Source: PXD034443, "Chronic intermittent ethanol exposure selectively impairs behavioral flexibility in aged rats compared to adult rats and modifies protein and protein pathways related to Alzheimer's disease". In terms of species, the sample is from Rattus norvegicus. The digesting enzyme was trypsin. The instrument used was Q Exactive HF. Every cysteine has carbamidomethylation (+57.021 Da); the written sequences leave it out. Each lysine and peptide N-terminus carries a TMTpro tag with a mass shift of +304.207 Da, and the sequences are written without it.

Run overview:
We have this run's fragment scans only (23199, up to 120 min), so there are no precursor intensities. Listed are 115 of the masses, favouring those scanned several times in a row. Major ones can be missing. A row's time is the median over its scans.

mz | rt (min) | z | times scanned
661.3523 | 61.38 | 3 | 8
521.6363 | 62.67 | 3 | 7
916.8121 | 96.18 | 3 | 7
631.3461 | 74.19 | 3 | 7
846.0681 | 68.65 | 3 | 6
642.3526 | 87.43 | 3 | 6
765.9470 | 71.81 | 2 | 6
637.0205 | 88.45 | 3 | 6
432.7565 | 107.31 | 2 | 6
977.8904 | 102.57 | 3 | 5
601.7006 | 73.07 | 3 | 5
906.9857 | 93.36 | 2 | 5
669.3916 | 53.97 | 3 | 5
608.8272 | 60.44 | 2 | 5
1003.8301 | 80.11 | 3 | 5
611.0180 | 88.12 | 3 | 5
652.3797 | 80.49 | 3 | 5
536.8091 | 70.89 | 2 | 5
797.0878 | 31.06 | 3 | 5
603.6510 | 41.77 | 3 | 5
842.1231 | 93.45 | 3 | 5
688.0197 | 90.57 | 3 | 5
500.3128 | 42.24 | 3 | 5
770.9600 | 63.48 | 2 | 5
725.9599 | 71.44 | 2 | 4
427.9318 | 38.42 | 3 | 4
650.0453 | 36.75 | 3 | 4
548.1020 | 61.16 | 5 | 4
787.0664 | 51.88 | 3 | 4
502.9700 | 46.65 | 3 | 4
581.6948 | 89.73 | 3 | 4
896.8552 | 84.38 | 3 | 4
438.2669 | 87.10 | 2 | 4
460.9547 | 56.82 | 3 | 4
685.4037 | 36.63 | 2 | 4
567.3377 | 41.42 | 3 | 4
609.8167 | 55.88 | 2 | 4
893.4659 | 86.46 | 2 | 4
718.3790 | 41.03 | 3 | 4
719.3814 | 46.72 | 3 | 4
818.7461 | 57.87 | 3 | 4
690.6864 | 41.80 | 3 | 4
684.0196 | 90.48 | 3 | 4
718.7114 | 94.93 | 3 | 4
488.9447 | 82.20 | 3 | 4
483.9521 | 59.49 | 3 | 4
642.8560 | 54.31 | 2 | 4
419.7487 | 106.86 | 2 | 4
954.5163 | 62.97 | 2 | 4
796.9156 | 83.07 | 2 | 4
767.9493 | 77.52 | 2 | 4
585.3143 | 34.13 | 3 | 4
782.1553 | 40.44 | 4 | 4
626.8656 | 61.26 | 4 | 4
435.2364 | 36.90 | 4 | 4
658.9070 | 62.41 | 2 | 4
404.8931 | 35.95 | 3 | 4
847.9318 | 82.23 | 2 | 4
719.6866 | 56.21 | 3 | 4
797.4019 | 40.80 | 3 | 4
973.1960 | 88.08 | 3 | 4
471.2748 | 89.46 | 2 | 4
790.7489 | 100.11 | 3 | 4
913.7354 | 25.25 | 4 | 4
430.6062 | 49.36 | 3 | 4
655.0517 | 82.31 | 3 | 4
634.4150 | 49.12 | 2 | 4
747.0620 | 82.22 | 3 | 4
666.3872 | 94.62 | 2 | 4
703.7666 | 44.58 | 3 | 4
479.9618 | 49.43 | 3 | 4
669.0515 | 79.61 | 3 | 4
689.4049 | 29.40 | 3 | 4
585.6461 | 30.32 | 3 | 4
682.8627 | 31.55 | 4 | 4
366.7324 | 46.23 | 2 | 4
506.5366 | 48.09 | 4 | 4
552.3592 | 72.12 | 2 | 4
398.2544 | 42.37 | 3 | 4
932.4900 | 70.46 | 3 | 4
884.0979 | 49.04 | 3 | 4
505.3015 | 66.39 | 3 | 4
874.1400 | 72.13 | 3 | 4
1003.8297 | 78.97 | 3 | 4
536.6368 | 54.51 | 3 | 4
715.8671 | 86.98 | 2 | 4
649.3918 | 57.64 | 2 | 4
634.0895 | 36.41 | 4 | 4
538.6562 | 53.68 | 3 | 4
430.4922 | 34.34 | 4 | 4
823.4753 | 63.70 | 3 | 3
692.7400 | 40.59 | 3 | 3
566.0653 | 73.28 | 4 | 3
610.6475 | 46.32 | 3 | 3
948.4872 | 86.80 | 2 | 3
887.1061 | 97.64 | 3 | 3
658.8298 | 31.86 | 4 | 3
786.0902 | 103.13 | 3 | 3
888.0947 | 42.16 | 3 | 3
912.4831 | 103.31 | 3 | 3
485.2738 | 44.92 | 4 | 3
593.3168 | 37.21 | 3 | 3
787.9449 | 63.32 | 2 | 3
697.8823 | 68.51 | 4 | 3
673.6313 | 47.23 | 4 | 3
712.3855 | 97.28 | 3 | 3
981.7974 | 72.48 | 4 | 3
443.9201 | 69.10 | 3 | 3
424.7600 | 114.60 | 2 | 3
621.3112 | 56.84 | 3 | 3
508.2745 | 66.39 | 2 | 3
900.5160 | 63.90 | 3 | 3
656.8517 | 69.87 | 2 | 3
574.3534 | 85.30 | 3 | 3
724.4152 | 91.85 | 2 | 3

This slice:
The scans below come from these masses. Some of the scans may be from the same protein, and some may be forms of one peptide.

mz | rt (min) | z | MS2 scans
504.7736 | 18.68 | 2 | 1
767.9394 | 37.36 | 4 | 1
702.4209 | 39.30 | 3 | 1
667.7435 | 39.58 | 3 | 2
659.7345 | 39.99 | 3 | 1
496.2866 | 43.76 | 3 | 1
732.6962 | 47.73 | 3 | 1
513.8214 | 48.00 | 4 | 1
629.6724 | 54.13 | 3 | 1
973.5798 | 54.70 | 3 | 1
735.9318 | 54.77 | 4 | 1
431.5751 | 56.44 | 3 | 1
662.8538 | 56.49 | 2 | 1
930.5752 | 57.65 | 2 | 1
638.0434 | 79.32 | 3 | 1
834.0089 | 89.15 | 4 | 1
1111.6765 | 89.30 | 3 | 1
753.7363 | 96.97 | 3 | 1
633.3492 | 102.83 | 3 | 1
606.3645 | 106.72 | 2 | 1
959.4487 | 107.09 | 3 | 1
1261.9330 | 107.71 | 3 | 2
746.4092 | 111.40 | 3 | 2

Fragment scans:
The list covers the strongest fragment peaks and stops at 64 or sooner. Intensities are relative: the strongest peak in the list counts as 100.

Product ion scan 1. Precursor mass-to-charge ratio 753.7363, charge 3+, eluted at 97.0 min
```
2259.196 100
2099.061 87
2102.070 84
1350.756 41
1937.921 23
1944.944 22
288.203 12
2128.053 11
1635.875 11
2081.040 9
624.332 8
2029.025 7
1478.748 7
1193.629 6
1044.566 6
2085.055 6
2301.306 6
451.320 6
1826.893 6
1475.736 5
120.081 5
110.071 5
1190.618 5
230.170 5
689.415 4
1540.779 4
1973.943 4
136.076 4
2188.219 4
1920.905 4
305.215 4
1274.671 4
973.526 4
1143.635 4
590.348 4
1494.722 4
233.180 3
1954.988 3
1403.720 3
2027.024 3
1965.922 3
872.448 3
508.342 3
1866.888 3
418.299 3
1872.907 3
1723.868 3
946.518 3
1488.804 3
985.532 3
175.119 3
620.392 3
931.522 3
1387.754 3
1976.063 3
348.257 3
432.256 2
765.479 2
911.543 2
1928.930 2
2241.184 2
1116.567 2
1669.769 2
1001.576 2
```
Candidate: GFDFTLMVAGESGLGK + a sodium ion in place of a proton (+21.982 Da) (site open), tentative
Protein: Septin-4 (Septin4, A0A096MJN4) (or a close relative), if the peptide is right
Assigned peaks:
| m/z | ion |
|---|---|
| 120.081 | imm F |
| 305.215 | cleaved tag |
| 451.320 | y1 |
| 508.342 | y2 |
| 624.332 | b3 |
| 765.479 | y5 |
| 872.448 | b5 |
| 973.526 | y7 |
| 985.532 | b6 |
| 1044.566 | y8 |
| 1116.567 | b7 |
| 1143.635 | y9 |
| 1274.671 | y10 |
| 1387.754 | y11 |
| 1488.804 | y12 |
| 1494.722 | b11 |
| 1635.875 | y13 |
| 2259.196 | prec |

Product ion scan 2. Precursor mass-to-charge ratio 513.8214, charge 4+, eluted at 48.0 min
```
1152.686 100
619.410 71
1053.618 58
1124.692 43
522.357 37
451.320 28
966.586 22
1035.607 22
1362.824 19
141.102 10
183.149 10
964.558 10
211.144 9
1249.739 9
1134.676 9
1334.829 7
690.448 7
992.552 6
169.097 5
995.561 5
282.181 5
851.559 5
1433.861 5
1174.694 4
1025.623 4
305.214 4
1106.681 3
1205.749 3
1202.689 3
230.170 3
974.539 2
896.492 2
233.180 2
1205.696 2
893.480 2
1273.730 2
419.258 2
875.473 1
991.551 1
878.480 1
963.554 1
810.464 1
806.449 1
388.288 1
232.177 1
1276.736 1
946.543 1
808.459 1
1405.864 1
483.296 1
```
Candidate: NKDSVPLAPAK, confident
Protein: Microtubule-associated protein 6 (Map6, Q63560)
Assigned peaks:
| m/z | ion |
|---|---|
| 141.102 | int AP-CO |
| 169.097 | int AP |
| 183.149 | int PL-CO |
| 211.144 | int PL |
| 282.181 | int PLA |
| 305.214 | cleaved tag |
| 419.258 | b1 |
| 451.320 | y1 |
| 522.357 | y2 |
| 619.410 | y3 |
| 690.448 | y4 |
| 851.559 | b2 |
| 966.586 | b3 |
| 1025.623 | a4 |
| 1035.607 | b4-H2O |
| 1053.618 | b4 |
| 1124.692 | a5 |
| 1134.676 | b5-H2O |
| 1152.686 | b5 |
| 1249.739 | b6 |
| 1334.829 | a7 |
| 1362.824 | b7 |
| 1405.864 | a8 |
| 1433.861 | b8 |

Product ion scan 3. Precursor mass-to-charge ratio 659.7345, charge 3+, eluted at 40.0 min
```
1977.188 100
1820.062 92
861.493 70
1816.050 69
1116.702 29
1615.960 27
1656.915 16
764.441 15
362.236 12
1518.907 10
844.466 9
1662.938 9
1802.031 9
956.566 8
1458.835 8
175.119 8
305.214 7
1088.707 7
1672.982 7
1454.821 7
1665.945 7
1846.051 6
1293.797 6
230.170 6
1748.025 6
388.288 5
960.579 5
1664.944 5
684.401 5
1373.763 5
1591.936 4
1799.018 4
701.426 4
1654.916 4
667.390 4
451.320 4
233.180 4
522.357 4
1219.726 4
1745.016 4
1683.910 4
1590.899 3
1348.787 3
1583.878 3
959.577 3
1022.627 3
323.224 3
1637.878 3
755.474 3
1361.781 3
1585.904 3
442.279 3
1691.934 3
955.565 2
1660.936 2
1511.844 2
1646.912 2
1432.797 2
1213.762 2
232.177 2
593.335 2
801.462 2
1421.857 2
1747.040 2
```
Candidate: GPPQKPPGPAGPIR, confident
Protein: Synapsin-1 (Syn1, P09951)
Assigned peaks:
| m/z | ion |
|---|---|
| 175.119 | y1 |
| 305.214 | cleaved tag |
| 362.236 | b1 |
| 442.279 | y4 |
| 593.335 | y6-NH3 |
| 667.390 | y7 |
| 684.401 | b4 |
| 755.474 | int PPQK |
| 764.441 | y8 |
| 844.466 | y9-NH3 |
| 861.493 | y9 |
| 1088.707 | a5 |
| 1116.702 | b5 |
| 1213.762 | b6 |
| 1293.797 | y10 |
| 1421.857 | y11 |
| 1518.907 | y12 |
| 1615.960 | y13 |
| 1977.188 | prec |

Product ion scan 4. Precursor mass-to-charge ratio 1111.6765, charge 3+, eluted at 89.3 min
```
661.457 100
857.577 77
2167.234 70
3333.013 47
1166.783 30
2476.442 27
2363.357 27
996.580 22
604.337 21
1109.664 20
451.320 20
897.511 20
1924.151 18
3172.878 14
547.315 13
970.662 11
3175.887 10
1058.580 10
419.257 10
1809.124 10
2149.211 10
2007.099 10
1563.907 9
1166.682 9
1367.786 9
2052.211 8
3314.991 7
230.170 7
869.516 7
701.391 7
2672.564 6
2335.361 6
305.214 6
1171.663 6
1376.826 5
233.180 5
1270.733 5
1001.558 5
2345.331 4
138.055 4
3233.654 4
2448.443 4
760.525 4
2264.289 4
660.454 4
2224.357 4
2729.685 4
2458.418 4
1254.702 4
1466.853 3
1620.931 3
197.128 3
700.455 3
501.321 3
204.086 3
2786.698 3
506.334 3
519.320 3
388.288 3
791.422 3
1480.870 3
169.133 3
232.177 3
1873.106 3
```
Candidate: NQGPPVVLGPIKN(deam)QDPVIPVPLK, fairly confident
Protein: Microtubule-associated protein 6 (Map6, Q63560)
Assigned peaks:
| m/z | ion |
|---|---|
| 169.133 | int PV-CO |
| 197.128 | int PV |
| 305.214 | cleaved tag |
| 419.257 | b1 |
| 451.320 | y1 |
| 506.334 | int PPVVL |
| 519.320 | a2 |
| 547.315 | b2 |
| 604.337 | b3 |
| 661.457 | y3 |
| 701.391 | b4 |
| 760.525 | y4 |
| 791.422 | int KN(deam)QD |
| 857.577 | y5 |
| 869.516 | a6 |
| 897.511 | b6 |
| 970.662 | y6 |
| 996.580 | b7 |
| 1001.558 | int PIKN(deam)QD |
| 1109.664 | b8 |
| 1166.682 | b9 |
| 1166.783 | y8 |
| 1376.826 | b11 |
| 1809.124 | b12 |
| 1924.151 | b13 |
| 2052.211 | b14 |
| 2149.211 | b15-H2O |
| 2167.234 | b15 |
| 2224.357 | y15 |
| 2264.289 | b16 |
| 2335.361 | a17 |
| 2345.331 | b17-H2O |
| 2363.357 | b17 |
| 2448.443 | a18 |
| 2458.418 | b18-H2O |
| 2476.442 | b18 |
| 2672.564 | b20 |
| 2729.685 | y20 |
| 2786.698 | y21 |
| 3333.013 | prec |

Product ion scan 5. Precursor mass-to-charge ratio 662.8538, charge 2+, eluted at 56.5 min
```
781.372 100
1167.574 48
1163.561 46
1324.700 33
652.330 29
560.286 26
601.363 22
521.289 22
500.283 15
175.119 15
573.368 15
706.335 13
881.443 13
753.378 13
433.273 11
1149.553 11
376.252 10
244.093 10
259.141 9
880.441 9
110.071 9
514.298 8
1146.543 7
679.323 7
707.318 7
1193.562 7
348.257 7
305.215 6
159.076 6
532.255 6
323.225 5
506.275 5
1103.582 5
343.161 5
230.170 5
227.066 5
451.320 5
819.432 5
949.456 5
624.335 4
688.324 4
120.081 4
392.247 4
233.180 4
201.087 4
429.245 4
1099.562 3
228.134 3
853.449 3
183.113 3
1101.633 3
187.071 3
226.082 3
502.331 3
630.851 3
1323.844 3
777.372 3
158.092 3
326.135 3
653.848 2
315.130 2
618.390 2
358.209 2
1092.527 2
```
Candidate: AGPAW(diox)MVTR, fairly confident
Protein: Microtubule-associated protein 6 (Map6, Q63560)
Assigned peaks:
| m/z | ion |
|---|---|
| 158.092 | y1-NH3 |
| 175.119 | y1 |
| 259.141 | y2-NH3 |
| 305.215 | cleaved tag |
| 348.257 | a1 |
| 358.209 | y3-NH3 |
| 376.252 | b1 |
| 433.273 | b2 |
| 502.331 | a3 |
| 506.275 | y4 |
| 573.368 | a4 |
| 601.363 | b4 |
| 653.848 | prec-H2O++ |
| 706.335 | y5-H2O |
| 707.318 | y5-NH3 |
| 777.372 | y6-H2O |
| 819.432 | b5 |
| 949.456 | y8 |
| 1324.700 | prec |

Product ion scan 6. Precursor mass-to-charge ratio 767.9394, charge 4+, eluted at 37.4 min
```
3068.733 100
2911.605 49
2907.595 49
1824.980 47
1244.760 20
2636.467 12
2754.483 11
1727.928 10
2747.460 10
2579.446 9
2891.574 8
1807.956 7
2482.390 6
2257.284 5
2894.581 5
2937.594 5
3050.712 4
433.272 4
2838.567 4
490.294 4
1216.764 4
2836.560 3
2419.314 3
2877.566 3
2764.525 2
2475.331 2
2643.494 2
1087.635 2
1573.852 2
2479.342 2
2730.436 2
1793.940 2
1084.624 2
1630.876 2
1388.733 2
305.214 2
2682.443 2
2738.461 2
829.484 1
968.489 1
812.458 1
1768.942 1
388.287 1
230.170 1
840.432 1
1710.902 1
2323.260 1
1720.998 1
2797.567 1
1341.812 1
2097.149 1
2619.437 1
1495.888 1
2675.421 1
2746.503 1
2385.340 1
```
Candidate: QGPPQKPPGPAGPIR(me)QASQAGPGPR, fairly confident
Protein: Synapsin-1 (Syn1, P09951)
Assigned peaks:
| m/z | ion |
|---|---|
| 305.214 | cleaved tag |
| 433.272 | b1 |
| 490.294 | b2 |
| 812.458 | b5 |
| 840.432 | y9 |
| 968.489 | y10 |
| 1216.764 | a6 |
| 1244.760 | b6 |
| 1341.812 | b7 |
| 1388.733 | y14-NH3 |
| 1495.888 | b9 |
| 1573.852 | y16 |
| 1630.876 | y17 |
| 1710.902 | y18-NH3 |
| 1720.998 | b12 |
| 1727.928 | y18 |
| 1807.956 | y19-NH3 |
| 1824.980 | y19 |
| 2257.284 | y20 |
| 2385.340 | y21 |
| 2482.390 | y22 |
| 2579.446 | y23 |
| 2619.437 | y24-NH3 |
| 2636.467 | y24 |
| 2643.494 | b21 |
| 2797.567 | b23 |
| 3068.733 | prec |

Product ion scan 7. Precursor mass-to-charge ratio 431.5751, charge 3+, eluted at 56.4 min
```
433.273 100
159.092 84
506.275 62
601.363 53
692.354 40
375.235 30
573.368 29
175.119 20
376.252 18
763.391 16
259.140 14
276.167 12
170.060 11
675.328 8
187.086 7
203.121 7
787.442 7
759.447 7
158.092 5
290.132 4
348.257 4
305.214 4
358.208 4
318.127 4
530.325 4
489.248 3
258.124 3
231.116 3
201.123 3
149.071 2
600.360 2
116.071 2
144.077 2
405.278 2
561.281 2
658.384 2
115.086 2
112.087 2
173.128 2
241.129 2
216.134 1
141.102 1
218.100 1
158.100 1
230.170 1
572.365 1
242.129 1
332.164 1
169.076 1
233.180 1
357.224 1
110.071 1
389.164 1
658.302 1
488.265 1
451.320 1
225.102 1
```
Compared with scan 5, this peptide measures about 31.99 Da lighter. Recurring here: scan 5's b1, b2, b4, y1 and y4. Moved by the same mass: scan 5's b5 to 787.442.
Candidate: AGPAWMVTR, confident
Protein: Microtubule-associated protein 6 (Map6, Q63560)
Assigned peaks:
| m/z | ion |
|---|---|
| 112.087 | imm R-NH3 |
| 158.092 | y1-NH3 |
| 159.092 | imm W |
| 173.128 | int VT-CO |
| 175.119 | y1 |
| 201.123 | int VT |
| 203.121 | int MV-CO |
| 231.116 | int MV |
| 258.124 | int AW |
| 259.140 | y2-NH3 |
| 276.167 | y2 |
| 290.132 | int WM-CO |
| 305.214 | cleaved tag |
| 318.127 | int WM |
| 332.164 | int MVT |
| 348.257 | a1 |
| 357.224 | y3-H2O |
| 358.208 | y3-NH3 |
| 375.235 | y3 |
| 376.252 | b1 |
| 389.164 | int AWM |
| 405.278 | a2 |
| 433.273 | b2 |
| 488.265 | y4-H2O |
| 489.248 | y4-NH3 |
| 506.275 | y4 |
| 530.325 | b3 |
| 573.368 | a4 |
| 601.363 | b4 |
| 675.328 | y5-NH3 |
| 692.354 | y5 |
| 759.447 | a5 |
| 763.391 | y6 |
| 787.442 | b5 |

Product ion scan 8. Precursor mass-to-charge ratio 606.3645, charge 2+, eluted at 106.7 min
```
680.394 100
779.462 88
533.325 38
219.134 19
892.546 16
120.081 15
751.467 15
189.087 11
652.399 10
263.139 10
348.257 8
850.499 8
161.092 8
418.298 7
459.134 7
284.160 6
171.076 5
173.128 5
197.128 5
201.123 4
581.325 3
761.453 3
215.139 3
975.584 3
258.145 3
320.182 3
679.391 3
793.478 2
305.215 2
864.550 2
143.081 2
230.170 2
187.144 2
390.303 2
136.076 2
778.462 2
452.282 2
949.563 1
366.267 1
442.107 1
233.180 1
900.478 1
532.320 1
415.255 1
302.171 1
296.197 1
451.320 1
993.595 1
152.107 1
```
Candidate: LDFVLTSL, confident
Protein: Regulator of microtubule dynamics protein 3 (Rmdn3, Q66H15)
Assigned peaks:
| m/z | ion |
|---|---|
| 120.081 | imm F |
| 161.092 | int TS-CO |
| 171.076 | int TS-H2O |
| 187.144 | int LT-CO |
| 189.087 | int TS |
| 197.128 | int LT-H2O |
| 201.123 | y2-H2O |
| 215.139 | int LT |
| 219.134 | y2 |
| 302.171 | y3-H2O |
| 305.215 | cleaved tag |
| 320.182 | y3 |
| 390.303 | a1 |
| 415.255 | y4-H2O |
| 418.298 | b1 |
| 533.325 | b2 |
| 652.399 | a3 |
| 680.394 | b3 |
| 751.467 | a4 |
| 761.453 | b4-H2O |
| 779.462 | b4 |
| 864.550 | a5 |
| 892.546 | b5 |
| 975.584 | b6-H2O |
| 993.595 | b6 |

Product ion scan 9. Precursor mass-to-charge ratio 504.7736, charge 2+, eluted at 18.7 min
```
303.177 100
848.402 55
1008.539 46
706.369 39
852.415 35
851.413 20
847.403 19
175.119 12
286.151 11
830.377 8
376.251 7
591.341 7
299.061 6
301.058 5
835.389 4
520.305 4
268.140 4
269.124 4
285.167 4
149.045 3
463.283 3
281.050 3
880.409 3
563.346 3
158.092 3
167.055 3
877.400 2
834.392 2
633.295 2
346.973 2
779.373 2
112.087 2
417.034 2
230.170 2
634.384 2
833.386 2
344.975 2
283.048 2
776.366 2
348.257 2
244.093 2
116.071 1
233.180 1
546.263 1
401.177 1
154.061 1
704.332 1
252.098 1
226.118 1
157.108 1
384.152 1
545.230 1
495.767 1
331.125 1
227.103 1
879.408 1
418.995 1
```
Candidate: ASGADQR, confident
Protein: Microtubule-associated protein 6 (Map6, Q63560)
Assigned peaks:
| m/z | ion |
|---|---|
| 112.087 | imm R-NH3 |
| 157.108 | y1-H2O |
| 158.092 | y1-NH3 |
| 175.119 | y1 |
| 244.093 | int DQ |
| 285.167 | y2-H2O |
| 286.151 | y2-NH3 |
| 303.177 | y2 |
| 331.125 | int SGAD |
| 348.257 | a1 |
| 376.251 | b1 |
| 401.177 | y3-NH3 |
| 463.283 | b2 |
| 495.767 | prec-H2O++ |
| 520.305 | b3 |
| 546.263 | y5 |
| 563.346 | a4 |
| 591.341 | b4 |
| 633.295 | y6 |
| 706.369 | b5 |
| 1008.539 | prec |

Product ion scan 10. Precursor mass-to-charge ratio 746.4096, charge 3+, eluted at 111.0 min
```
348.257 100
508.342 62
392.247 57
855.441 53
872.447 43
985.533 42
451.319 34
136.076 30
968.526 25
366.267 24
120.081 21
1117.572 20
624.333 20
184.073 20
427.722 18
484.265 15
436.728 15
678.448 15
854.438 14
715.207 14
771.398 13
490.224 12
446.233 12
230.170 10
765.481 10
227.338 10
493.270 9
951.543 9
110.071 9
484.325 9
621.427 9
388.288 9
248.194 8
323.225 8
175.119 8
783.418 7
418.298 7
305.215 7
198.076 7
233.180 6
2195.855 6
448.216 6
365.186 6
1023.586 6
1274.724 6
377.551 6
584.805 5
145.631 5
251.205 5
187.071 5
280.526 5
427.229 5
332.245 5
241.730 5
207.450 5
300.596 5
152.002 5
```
Candidate: GFDFTLMVAGESGLGK, confident
Protein: Septin-4 (Septin4, A0A096MJN4) (or a close relative)
Assigned peaks:
| m/z | ion |
|---|---|
| 120.081 | imm F |
| 305.215 | cleaved tag |
| 451.319 | y1 |
| 508.342 | y2 |
| 621.427 | y3 |
| 624.333 | b3 |
| 678.448 | y4 |
| 765.481 | y5 |
| 771.398 | b4 |
| 854.438 | b5-H2O |
| 872.447 | b5 |
| 951.543 | y7 |
| 985.533 | b6 |

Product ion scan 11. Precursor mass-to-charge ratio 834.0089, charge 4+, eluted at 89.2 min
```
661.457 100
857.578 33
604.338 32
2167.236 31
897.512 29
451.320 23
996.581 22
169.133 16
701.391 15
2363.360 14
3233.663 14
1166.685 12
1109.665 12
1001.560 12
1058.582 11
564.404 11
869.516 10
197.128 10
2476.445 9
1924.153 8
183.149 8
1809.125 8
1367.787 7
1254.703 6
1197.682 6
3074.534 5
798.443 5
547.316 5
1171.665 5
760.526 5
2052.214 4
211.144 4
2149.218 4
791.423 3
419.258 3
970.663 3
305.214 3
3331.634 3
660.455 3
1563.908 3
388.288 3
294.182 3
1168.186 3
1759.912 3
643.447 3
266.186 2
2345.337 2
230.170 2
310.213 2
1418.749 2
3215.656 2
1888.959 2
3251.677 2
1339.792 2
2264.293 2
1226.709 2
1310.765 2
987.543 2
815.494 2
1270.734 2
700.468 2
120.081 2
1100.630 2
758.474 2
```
The same neutral mass as scan 4, in a different charge state and at about the same time. Shared peaks include that scan's b16, b17, b18, y1, y3, y4, y5 and y6.
Candidate: NQGPPVVLGPIKN(deam)QDPVIPVPLK, fairly confident
Protein: Microtubule-associated protein 6 (Map6, Q63560)
Assigned peaks:
| m/z | ion |
|---|---|
| 169.133 | int PV-CO |
| 183.149 | int PI-CO |
| 197.128 | int PV |
| 211.144 | int PI |
| 294.182 | int PPV |
| 305.214 | cleaved tag |
| 310.213 | int PVI |
| 419.258 | b1 |
| 451.320 | y1 |
| 547.316 | b2 |
| 564.404 | y2 |
| 604.338 | b3 |
| 643.447 | y3-H2O |
| 661.457 | y3 |
| 700.468 | int GPIK |
| 701.391 | b4 |
| 758.474 | int PIKN(deam) |
| 760.526 | y4 |
| 791.423 | int KN(deam)QD |
| 798.443 | b5 |
| 857.578 | y5 |
| 869.516 | a6 |
| 897.512 | b6 |
| 970.663 | y6 |
| 996.581 | b7 |
| 1001.560 | int PIKN(deam)QD |
| 1109.665 | b8 |
| 1166.685 | b9 |
| 1809.125 | b12 |
| 1924.153 | b13 |
| 2052.214 | b14 |
| 2149.218 | b15-H2O |
| 2167.236 | b15 |
| 2264.293 | b16 |
| 2345.337 | b17-H2O |
| 2363.360 | b17 |
| 2476.445 | b18 |

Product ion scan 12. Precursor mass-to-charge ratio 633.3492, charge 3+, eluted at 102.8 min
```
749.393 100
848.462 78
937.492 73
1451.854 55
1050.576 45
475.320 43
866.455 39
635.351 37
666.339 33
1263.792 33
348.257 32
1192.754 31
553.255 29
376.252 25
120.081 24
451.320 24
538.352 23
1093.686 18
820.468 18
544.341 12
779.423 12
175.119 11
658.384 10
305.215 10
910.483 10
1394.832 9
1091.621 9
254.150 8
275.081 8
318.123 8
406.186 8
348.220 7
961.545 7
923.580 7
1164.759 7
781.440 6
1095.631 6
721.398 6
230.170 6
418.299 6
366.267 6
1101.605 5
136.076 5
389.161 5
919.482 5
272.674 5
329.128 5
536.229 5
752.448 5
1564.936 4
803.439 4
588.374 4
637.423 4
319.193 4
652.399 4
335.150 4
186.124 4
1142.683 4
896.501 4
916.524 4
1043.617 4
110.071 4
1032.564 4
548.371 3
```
Candidate: AVCNVIASLLFACR, confident
Protein: Cytochrome P450 2D4 (Cyp2d4, Q64680)
Assigned peaks:
| m/z | ion |
|---|---|
| 120.081 | imm F |
| 175.119 | y1 |
| 275.081 | int CN |
| 305.215 | cleaved tag |
| 318.123 | y2-NH3 |
| 335.150 | y2 |
| 348.257 | a1 |
| 376.252 | b1 |
| 389.161 | y3-NH3 |
| 406.186 | y3 |
| 475.320 | b2 |
| 536.229 | y4-NH3 |
| 553.255 | y4 |
| 635.351 | b3 |
| 666.339 | y5 |
| 721.398 | a4 |
| 749.393 | b4 |
| 779.423 | y6 |
| 820.468 | a5 |
| 848.462 | b5 |
| 866.455 | y7 |
| 919.482 | y8-H2O |
| 937.492 | y8 |
| 961.545 | b6 |
| 1050.576 | y9 |
| 1101.605 | b8-H2O |

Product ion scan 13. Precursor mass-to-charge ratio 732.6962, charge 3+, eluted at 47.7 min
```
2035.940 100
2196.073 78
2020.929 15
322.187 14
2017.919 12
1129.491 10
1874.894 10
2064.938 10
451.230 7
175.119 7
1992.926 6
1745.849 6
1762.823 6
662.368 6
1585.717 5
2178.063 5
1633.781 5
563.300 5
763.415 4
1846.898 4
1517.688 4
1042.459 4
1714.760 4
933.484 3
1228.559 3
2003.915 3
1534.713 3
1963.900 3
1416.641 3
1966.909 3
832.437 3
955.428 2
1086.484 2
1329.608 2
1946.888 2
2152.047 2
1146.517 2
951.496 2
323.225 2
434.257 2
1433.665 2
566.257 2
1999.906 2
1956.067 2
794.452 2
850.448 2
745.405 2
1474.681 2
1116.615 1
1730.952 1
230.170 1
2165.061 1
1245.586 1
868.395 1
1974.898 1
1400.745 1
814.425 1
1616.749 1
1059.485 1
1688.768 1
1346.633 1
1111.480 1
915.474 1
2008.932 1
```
Candidate: EEVTSTVSSSYRN(deam)EFR, confident
Protein: Microtubule-associated protein 6 (Map6, Q63560)
Assigned peaks:
| m/z | ion |
|---|---|
| 175.119 | y1 |
| 322.187 | y2 |
| 434.257 | b1 |
| 451.230 | y3 |
| 563.300 | b2 |
| 566.257 | y4 |
| 662.368 | b3 |
| 745.405 | b4-H2O |
| 763.415 | b4 |
| 832.437 | b5-H2O |
| 850.448 | b5 |
| 868.395 | y6-NH3 |
| 933.484 | b6-H2O |
| 951.496 | b6 |
| 955.428 | y7-NH3 |
| 1042.459 | y8-NH3 |
| 1059.485 | y8 |
| 1129.491 | y9-NH3 |
| 1146.517 | y9 |
| 1228.559 | y10-NH3 |
| 1245.586 | y10 |
| 1329.608 | y11-NH3 |
| 1346.633 | y11 |
| 1416.641 | y12-NH3 |
| 1433.665 | y12 |
| 1517.688 | y13-NH3 |
| 1534.713 | y13 |
| 1616.749 | y14-NH3 |
| 1633.781 | y14 |
| 1745.849 | b13 |
| 1762.823 | y15 |
| 1846.898 | a14 |
| 1874.894 | b14 |
| 2196.073 | prec |

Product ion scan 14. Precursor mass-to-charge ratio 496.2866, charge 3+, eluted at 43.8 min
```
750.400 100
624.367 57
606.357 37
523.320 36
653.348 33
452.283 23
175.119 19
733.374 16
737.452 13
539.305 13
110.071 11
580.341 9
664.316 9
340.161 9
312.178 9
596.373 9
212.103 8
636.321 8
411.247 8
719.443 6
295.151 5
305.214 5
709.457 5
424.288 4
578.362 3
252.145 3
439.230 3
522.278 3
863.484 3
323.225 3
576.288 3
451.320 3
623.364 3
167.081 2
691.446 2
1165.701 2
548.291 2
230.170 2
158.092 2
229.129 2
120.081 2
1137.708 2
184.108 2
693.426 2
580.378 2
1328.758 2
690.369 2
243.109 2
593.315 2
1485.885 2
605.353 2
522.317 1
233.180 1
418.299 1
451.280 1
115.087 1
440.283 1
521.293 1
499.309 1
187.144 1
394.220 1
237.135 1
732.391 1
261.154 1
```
Candidate: FATLPNQVHR, confident
Protein: Septin-4 (Septin4, A0A096MJN4) (or a close relative)
Assigned peaks:
| m/z | ion |
|---|---|
| 110.071 | imm H |
| 120.081 | imm F |
| 158.092 | y1-NH3 |
| 175.119 | y1 |
| 184.108 | int PN-CO |
| 212.103 | int PN |
| 237.135 | int VH |
| 243.109 | int NQ |
| 295.151 | y2-NH3 |
| 305.214 | cleaved tag |
| 312.178 | y2 |
| 340.161 | int PNQ |
| 394.220 | y3-NH3 |
| 411.247 | y3 |
| 424.288 | a1 |
| 439.230 | int PNQV |
| 452.283 | b1 |
| 521.293 | y4-H2O |
| 522.278 | y4-NH3 |
| 523.320 | b2 |
| 539.305 | y4 |
| 576.288 | int PNQVH |
| 596.373 | a3 |
| 606.357 | b3-H2O |
| 624.367 | b3 |
| 636.321 | y5-NH3 |
| 653.348 | y5 |
| 709.457 | a4 |
| 719.443 | b4-H2O |
| 733.374 | y6-NH3 |
| 737.452 | b4 |
| 750.400 | y6 |
| 863.484 | y7 |

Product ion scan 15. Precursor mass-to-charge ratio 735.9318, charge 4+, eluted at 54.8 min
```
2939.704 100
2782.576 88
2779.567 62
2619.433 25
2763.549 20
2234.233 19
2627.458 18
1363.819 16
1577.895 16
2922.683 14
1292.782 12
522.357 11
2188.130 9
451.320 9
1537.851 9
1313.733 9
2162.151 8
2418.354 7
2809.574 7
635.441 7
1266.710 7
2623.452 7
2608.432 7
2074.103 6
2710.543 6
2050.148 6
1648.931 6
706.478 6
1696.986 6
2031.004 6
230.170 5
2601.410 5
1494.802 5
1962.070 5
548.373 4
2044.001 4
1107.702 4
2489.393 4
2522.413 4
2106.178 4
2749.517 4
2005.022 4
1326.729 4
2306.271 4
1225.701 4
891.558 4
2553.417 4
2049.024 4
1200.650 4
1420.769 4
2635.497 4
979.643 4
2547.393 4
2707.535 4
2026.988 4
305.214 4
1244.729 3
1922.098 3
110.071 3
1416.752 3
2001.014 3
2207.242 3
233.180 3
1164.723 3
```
Candidate: unassigned

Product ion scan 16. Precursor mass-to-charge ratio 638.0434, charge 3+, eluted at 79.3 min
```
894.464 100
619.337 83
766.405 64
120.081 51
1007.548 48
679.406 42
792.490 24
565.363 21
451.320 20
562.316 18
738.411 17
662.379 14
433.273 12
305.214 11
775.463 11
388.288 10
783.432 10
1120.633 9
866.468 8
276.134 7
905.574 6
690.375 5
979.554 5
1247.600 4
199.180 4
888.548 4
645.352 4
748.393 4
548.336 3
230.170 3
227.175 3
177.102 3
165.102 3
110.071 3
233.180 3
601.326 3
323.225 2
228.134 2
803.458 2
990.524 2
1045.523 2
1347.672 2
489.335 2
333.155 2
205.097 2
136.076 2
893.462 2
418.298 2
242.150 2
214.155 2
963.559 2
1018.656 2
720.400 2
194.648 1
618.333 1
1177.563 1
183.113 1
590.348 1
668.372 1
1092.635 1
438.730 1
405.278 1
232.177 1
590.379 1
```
Candidate: QEGFQLLLNNK, confident
Protein: Regulator of microtubule dynamics protein 3 (Rmdn3, Q66H15)
Assigned peaks:
| m/z | ion |
|---|---|
| 120.081 | imm F |
| 177.102 | int GF-CO |
| 199.180 | int LL-CO |
| 205.097 | int GF |
| 214.155 | int QL-CO |
| 227.175 | int LL |
| 228.134 | int LN |
| 242.150 | int QL |
| 276.134 | int FQ |
| 305.214 | cleaved tag |
| 333.155 | int GFQ |
| 405.278 | a1 |
| 433.273 | b1 |
| 451.320 | y1 |
| 548.336 | y2-NH3 |
| 562.316 | b2 |
| 565.363 | y2 |
| 601.326 | b3-H2O |
| 619.337 | b3 |
| 662.379 | y3-NH3 |
| 679.406 | y3 |
| 738.411 | a4 |
| 748.393 | b4-H2O |
| 766.405 | b4 |
| 775.463 | y4-NH3 |
| 792.490 | y4 |
| 866.468 | a5 |
| 888.548 | y5-NH3 |
| 894.464 | b5 |
| 905.574 | y5 |
| 979.554 | a6 |
| 990.524 | b6-NH3 |
| 1007.548 | b6 |
| 1018.656 | y6 |
| 1092.635 | a7 |
| 1120.633 | b7 |

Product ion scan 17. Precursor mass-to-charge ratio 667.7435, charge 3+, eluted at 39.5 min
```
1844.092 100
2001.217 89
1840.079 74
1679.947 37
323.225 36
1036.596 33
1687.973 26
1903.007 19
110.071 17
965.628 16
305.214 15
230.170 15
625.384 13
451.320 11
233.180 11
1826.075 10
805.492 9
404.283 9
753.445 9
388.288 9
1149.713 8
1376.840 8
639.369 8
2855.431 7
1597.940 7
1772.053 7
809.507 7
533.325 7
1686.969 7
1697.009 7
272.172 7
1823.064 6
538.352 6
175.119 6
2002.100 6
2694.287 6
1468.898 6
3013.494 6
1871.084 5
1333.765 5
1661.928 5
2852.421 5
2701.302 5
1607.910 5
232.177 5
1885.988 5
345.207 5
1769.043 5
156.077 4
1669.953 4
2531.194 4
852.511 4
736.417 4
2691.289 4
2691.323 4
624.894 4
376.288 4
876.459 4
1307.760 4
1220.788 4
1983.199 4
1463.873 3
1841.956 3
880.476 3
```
Candidate: VEKPSVQSSK, confident
Protein: Microtubule-associated protein 6 (Map6, Q63560)
Assigned peaks:
| m/z | ion |
|---|---|
| 305.214 | cleaved tag |
| 376.288 | a1 |
| 404.283 | b1 |
| 451.320 | y1 |
| 533.325 | b2 |
| 538.352 | y2 |
| 624.894 | b6++ |
| 625.384 | y3 |
| 736.417 | y4-NH3 |
| 753.445 | y4 |
| 852.511 | y5 |
| 965.628 | b3 |
| 1036.596 | y7 |
| 1149.713 | b5 |
| 1376.840 | b7 |
| 1463.873 | b8 |
| 1468.898 | y8 |
| 1597.940 | y9 |
| 2001.217 | prec |

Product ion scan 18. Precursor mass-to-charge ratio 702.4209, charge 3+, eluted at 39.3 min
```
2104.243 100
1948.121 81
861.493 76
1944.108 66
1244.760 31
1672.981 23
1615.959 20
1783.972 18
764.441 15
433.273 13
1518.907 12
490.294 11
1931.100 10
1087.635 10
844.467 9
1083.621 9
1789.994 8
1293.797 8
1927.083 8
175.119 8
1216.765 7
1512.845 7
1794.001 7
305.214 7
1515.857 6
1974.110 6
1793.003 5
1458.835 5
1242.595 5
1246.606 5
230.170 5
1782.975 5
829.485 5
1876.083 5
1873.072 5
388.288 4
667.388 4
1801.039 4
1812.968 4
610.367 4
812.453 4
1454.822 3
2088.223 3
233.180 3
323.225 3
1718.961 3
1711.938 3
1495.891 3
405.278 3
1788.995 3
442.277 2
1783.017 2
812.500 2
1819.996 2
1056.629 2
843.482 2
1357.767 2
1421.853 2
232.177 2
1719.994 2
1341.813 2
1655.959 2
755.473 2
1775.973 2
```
Relative to scan 3, this peptide measures about 128.06 Da heavier. Shared peaks include scan 3's y4, y7, y8, y9, y10, y11, y12 and y13. Moved by the same mass: that scan's b1 to 490.294 (b2 here), b4 to 812.453 (b5 here), b5 to 1244.760 (b6 here), b6 to 1341.813 (b7 here).
Candidate: QGPPQKPPGPAGPIR, confident
Protein: Synapsin-1 (Syn1, P09951)
Assigned peaks:
| m/z | ion |
|---|---|
| 175.119 | y1 |
| 305.214 | cleaved tag |
| 405.278 | a1 |
| 433.273 | b1 |
| 442.277 | y4 |
| 490.294 | b2 |
| 610.367 | y6 |
| 667.388 | y7 |
| 755.473 | int PPQK |
| 764.441 | y8 |
| 812.453 | b5 |
| 844.467 | y9-NH3 |
| 861.493 | y9 |
| 1216.765 | a6 |
| 1244.760 | b6 |
| 1293.797 | y10 |
| 1341.813 | b7 |
| 1421.853 | y11 |
| 1495.891 | b9 |
| 1518.907 | y12 |
| 1615.959 | y13 |
| 1655.959 | y14-NH3 |
| 1672.981 | y14 |
| 1801.039 | b13-NH3 |

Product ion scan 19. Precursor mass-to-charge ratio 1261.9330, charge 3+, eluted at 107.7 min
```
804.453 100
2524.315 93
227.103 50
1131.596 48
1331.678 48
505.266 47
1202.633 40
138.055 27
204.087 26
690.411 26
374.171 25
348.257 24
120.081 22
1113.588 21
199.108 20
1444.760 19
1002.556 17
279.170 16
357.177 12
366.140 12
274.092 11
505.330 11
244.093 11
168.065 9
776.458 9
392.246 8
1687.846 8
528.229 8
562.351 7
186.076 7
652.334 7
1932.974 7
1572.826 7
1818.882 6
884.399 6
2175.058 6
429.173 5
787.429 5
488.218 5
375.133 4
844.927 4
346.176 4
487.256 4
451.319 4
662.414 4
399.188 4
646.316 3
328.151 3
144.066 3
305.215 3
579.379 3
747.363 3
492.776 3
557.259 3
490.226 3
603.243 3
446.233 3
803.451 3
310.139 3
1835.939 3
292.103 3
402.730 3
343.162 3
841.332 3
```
Candidate: SLGQNPTEAELQDMINEVDADGNGTIDFPEFL, confident
Protein: Calmodulin-1 (Calm1, P0DP29)
Assigned peaks:
| m/z | ion |
|---|---|
| 120.081 | imm F |
| 199.108 | int PT |
| 227.103 | int PE |
| 244.093 | int QD |
| 279.170 | y2 |
| 305.215 | cleaved tag |
| 310.139 | int PTE-H2O |
| 328.151 | int PTE |
| 343.162 | int NEV |
| 357.177 | int LQD |
| 374.171 | int FPE |
| 375.133 | int QDM |
| 392.246 | b1 |
| 399.188 | int PTEA |
| 487.256 | y4-H2O |
| 488.218 | int LQDM |
| 505.266 | y4 |
| 505.330 | b2 |
| 528.229 | int PTEAE |
| 562.351 | b3 |
| 652.334 | y5 |
| 662.414 | a4 |
| 690.411 | b4 |
| 776.458 | a5 |
| 787.429 | b5-NH3 |
| 804.453 | b5 |
| 1002.556 | b7 |
| 1113.588 | b8-H2O |
| 1131.596 | b8 |
| 1202.633 | b9 |
| 1331.678 | b10 |
| 1444.760 | b11 |
| 1572.826 | b12 |
| 1687.846 | b13 |
| 1818.882 | b14 |
| 2175.058 | b17 |

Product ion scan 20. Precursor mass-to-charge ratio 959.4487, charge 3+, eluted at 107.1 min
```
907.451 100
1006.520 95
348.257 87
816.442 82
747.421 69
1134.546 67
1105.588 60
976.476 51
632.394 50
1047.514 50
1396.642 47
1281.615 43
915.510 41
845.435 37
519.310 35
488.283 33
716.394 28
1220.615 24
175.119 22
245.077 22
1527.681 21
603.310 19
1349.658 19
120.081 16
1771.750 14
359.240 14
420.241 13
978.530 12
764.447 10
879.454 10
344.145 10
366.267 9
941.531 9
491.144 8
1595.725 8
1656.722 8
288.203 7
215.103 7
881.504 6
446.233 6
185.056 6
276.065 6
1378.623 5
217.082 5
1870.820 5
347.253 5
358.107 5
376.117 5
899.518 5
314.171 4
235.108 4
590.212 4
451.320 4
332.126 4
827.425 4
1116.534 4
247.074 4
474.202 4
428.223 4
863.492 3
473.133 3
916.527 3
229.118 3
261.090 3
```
Candidate: DVLDCVVDEMDFSAMELDEALR, confident
Protein: IQ motif and SEC7 domain-containing protein 1 (Iqsec1, A0A0G2JUG7)
Assigned peaks:
| m/z | ion |
|---|---|
| 120.081 | imm F |
| 175.119 | y1 |
| 215.103 | int VD |
| 217.082 | int DE-CO |
| 229.118 | int LD |
| 235.108 | int FS |
| 245.077 | int DE |
| 247.074 | int MD |
| 261.090 | int EM |
| 276.065 | int DC |
| 288.203 | y2 |
| 314.171 | int VVD |
| 332.126 | int AME |
| 344.145 | int VDE |
| 358.107 | int DEM-H2O |
| 359.240 | y3 |
| 376.117 | int DEM |
| 420.241 | b1 |
| 474.202 | int DCVV |
| 488.283 | y4 |
| 491.144 | int DEMD |
| 519.310 | b2 |
| 603.310 | y5 |
| 632.394 | b3 |
| 716.394 | y6 |
| 747.421 | b4 |
| 827.425 | y7-H2O |
| 845.435 | y7 |
| 879.454 | a5 |
| 907.451 | b5 |
| 976.476 | y8 |
| 978.530 | a6 |
| 1006.520 | b6 |
| 1047.514 | y9 |
| 1105.588 | b7 |
| 1116.534 | y10-H2O |
| 1134.546 | y10 |
| 1220.615 | b8 |
| 1281.615 | y11 |
| 1349.658 | b9 |
| 1378.623 | y12-H2O |
| 1396.642 | y12 |
| 1527.681 | y13 |
| 1595.725 | b11 |
| 1656.722 | y14 |
| 1771.750 | y15 |
| 1870.820 | y16 |

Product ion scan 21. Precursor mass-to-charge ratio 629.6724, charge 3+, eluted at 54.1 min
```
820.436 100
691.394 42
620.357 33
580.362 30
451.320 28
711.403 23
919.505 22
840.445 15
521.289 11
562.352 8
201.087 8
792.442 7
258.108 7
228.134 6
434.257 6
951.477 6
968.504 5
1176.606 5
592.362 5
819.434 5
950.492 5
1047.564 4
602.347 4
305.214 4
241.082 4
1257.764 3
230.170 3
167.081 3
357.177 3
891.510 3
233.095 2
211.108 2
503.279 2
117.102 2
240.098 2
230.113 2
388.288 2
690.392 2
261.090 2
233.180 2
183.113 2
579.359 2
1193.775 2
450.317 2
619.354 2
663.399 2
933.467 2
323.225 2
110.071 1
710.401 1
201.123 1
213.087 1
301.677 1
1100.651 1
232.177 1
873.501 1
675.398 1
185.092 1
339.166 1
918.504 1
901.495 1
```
Candidate: ESVAEVQEMEK, confident
Protein: IQ motif and SEC7 domain-containing protein 1 (Iqsec1, A0A0G2JUG7)
Assigned peaks:
| m/z | ion |
|---|---|
| 201.087 | int AE |
| 228.134 | int VQ |
| 230.113 | int QE-CO |
| 233.095 | int EM-CO |
| 240.098 | int QE-H2O |
| 258.108 | int QE |
| 261.090 | int EM |
| 305.214 | cleaved tag |
| 339.166 | int EVQ-H2O |
| 357.177 | int EVQ |
| 434.257 | b1 |
| 451.320 | y1 |
| 503.279 | b2-H2O |
| 521.289 | b2 |
| 562.352 | y2-H2O |
| 580.362 | y2 |
| 592.362 | a3 |
| 602.347 | b3-H2O |
| 620.357 | b3 |
| 663.399 | a4 |
| 691.394 | b4 |
| 711.403 | y3 |
| 792.442 | a5 |
| 820.436 | b5 |
| 840.445 | y4 |
| 891.510 | a6 |
| 901.495 | b6-H2O |
| 919.505 | b6 |
| 950.492 | y5-H2O |
| 951.477 | y5-NH3 |
| 968.504 | y5 |
| 1047.564 | b7 |
| 1176.606 | b8 |

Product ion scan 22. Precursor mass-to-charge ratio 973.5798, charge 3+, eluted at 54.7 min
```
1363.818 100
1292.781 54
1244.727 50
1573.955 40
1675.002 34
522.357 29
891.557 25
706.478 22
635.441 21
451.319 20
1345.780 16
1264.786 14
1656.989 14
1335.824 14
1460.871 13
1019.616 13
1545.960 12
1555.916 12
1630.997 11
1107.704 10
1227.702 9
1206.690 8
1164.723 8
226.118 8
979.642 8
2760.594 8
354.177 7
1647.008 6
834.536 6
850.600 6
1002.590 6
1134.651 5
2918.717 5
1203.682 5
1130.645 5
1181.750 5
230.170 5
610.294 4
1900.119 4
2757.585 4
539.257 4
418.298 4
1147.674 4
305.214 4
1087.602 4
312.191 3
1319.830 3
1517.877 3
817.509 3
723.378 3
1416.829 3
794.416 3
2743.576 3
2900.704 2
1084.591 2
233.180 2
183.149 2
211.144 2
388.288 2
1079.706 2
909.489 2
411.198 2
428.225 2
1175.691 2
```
Candidate: LKEQGQAPITPQQGQALAK, confident
Protein: Rho-related GTP-binding protein RhoG (Rhog, Q32PX6)
Assigned peaks:
| m/z | ion |
|---|---|
| 183.149 | int PI-CO |
| 211.144 | int PI |
| 226.118 | int PQ |
| 305.214 | cleaved tag |
| 312.191 | int PIT |
| 354.177 | int PQQ |
| 411.198 | int PQQG |
| 418.298 | b1 |
| 451.319 | y1 |
| 522.357 | y2 |
| 539.257 | int PQQGQ |
| 610.294 | int PQQGQA |
| 635.441 | y3 |
| 706.478 | y4 |
| 817.509 | y5-NH3 |
| 834.536 | y5 |
| 850.600 | b2 |
| 891.557 | y6 |
| 979.642 | b3 |
| 1002.590 | y7-NH3 |
| 1019.616 | y7 |
| 1079.706 | a4 |
| 1107.704 | b4 |
| 1130.645 | y8-NH3 |
| 1147.674 | y8 |
| 1164.723 | b5 |
| 1227.702 | y9-NH3 |
| 1244.727 | y9 |
| 1264.786 | a6 |
| 1292.781 | b6 |
| 1335.824 | a7 |
| 1345.780 | y10 |
| 1363.818 | b7 |
| 1460.871 | b8 |
| 1545.960 | a9 |
| 1555.916 | y12 |
| 1573.955 | b9 |
| 1647.008 | a10 |
| 1656.989 | b10-H2O |
| 1675.002 | b10 |
| 1900.119 | b12 |
| 2918.717 | prec |

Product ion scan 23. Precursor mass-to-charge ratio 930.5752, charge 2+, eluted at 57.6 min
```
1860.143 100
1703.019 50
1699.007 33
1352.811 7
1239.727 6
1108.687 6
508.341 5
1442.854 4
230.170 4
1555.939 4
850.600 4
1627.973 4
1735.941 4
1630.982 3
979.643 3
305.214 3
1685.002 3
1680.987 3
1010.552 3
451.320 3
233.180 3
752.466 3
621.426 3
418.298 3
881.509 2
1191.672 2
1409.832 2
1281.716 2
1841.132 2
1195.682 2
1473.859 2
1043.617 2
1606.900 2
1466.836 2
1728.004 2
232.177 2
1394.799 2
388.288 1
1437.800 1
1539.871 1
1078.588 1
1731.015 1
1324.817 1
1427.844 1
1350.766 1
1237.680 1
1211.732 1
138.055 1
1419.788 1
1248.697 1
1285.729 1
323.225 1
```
Candidate: LKEEMLGK, confident
Protein: Tetratricopeptide repeat protein 1 (Ttc1, F7ER79)
Assigned peaks:
| m/z | ion |
|---|---|
| 305.214 | cleaved tag |
| 418.298 | b1 |
| 451.320 | y1 |
| 508.341 | y2 |
| 621.426 | y3 |
| 752.466 | y4 |
| 850.600 | b2 |
| 881.509 | y5 |
| 979.643 | b3 |
| 1010.552 | y6 |
| 1108.687 | b4 |
| 1211.732 | a5 |
| 1239.727 | b5 |
| 1324.817 | a6 |
| 1352.811 | b6 |
| 1409.832 | b7 |
| 1442.854 | y7 |
| 1860.143 | prec |

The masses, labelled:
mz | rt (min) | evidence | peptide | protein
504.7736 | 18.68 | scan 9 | ASGADQR | Map6
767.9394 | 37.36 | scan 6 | QGPPQKPPGPAGPIR(me)QASQAGPGPR | Syn1
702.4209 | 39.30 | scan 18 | QGPPQKPPGPAGPIR | Syn1
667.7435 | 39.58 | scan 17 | VEKPSVQSSK | Map6
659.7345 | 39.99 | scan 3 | GPPQKPPGPAGPIR | Syn1
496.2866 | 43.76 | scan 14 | FATLPNQVHR | Septin4 (or a close relative)
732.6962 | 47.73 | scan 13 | EEVTSTVSSSYRN(deam)EFR | Map6
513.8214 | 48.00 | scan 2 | NKDSVPLAPAK | Map6
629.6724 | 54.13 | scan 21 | ESVAEVQEMEK | Iqsec1
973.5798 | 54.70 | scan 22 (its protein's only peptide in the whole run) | LKEQGQAPITPQQGQALAK | Rhog (rests on one peptide)
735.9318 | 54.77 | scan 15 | unknown | -
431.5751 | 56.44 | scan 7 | AGPAWMVTR | Map6
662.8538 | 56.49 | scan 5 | AGPAW(diox)MVTR | Map6
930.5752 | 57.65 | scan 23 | LKEEMLGK | Ttc1
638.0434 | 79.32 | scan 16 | QEGFQLLLNNK | Rmdn3
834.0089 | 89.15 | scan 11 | NQGPPVVLGPIKN(deam)QDPVIPVPLK | Map6
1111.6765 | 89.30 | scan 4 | NQGPPVVLGPIKN(deam)QDPVIPVPLK | Map6
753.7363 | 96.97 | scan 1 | GFDFTLMVAGESGLGK plus a sodium ion in place of a proton (+21.982 Da), site not determined (only a guess) | Septin4 (or a close relative), if the peptide is right
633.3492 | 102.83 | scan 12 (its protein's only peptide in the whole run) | AVCNVIASLLFACR | Cyp2d4 (rests on one peptide)
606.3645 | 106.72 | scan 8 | LDFVLTSL | Rmdn3
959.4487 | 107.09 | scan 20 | DVLDCVVDEMDFSAMELDEALR | Iqsec1
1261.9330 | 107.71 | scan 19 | SLGQNPTEAELQDMINEVDADGNGTIDFPEFL | Calm1
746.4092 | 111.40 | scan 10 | GFDFTLMVAGESGLGK | Septin4 (or a close relative)

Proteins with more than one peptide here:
- Scans 2, 4, 5, 7, 9, 11, 13 and 17: 6 peptides of Microtubule-associated protein 6 (Map6, Q63560). These scans cover residues 227-233, 239-247, 466-481, 549-558, 723-733 and 875-897 of its 952 residues.
- Scans 3, 6 and 18: 3 peptides of Synapsin-1 (Syn1, P09951). These scans cover residues 586-610 of its 704 residues.
- Scans 8 and 16: 2 peptides of Regulator of microtubule dynamics protein 3 (Rmdn3, Q66H15). These scans cover residues 94-101 and 258-268 of its 471 residues.
- Scans 10 and 14: 2 peptides of Septin-4 (Septin4, A0A096MJN4). These scans cover residues 108-117 and 123-138 of its 459 residues. Each could also come from a close relative. Scan 1 may belong here too.
- Scans 20 and 21: 2 peptides of IQ motif and SEC7 domain-containing protein 1 (Iqsec1, A0A0G2JUG7). These scans cover residues 587-608 and 858-868 of its 962 residues.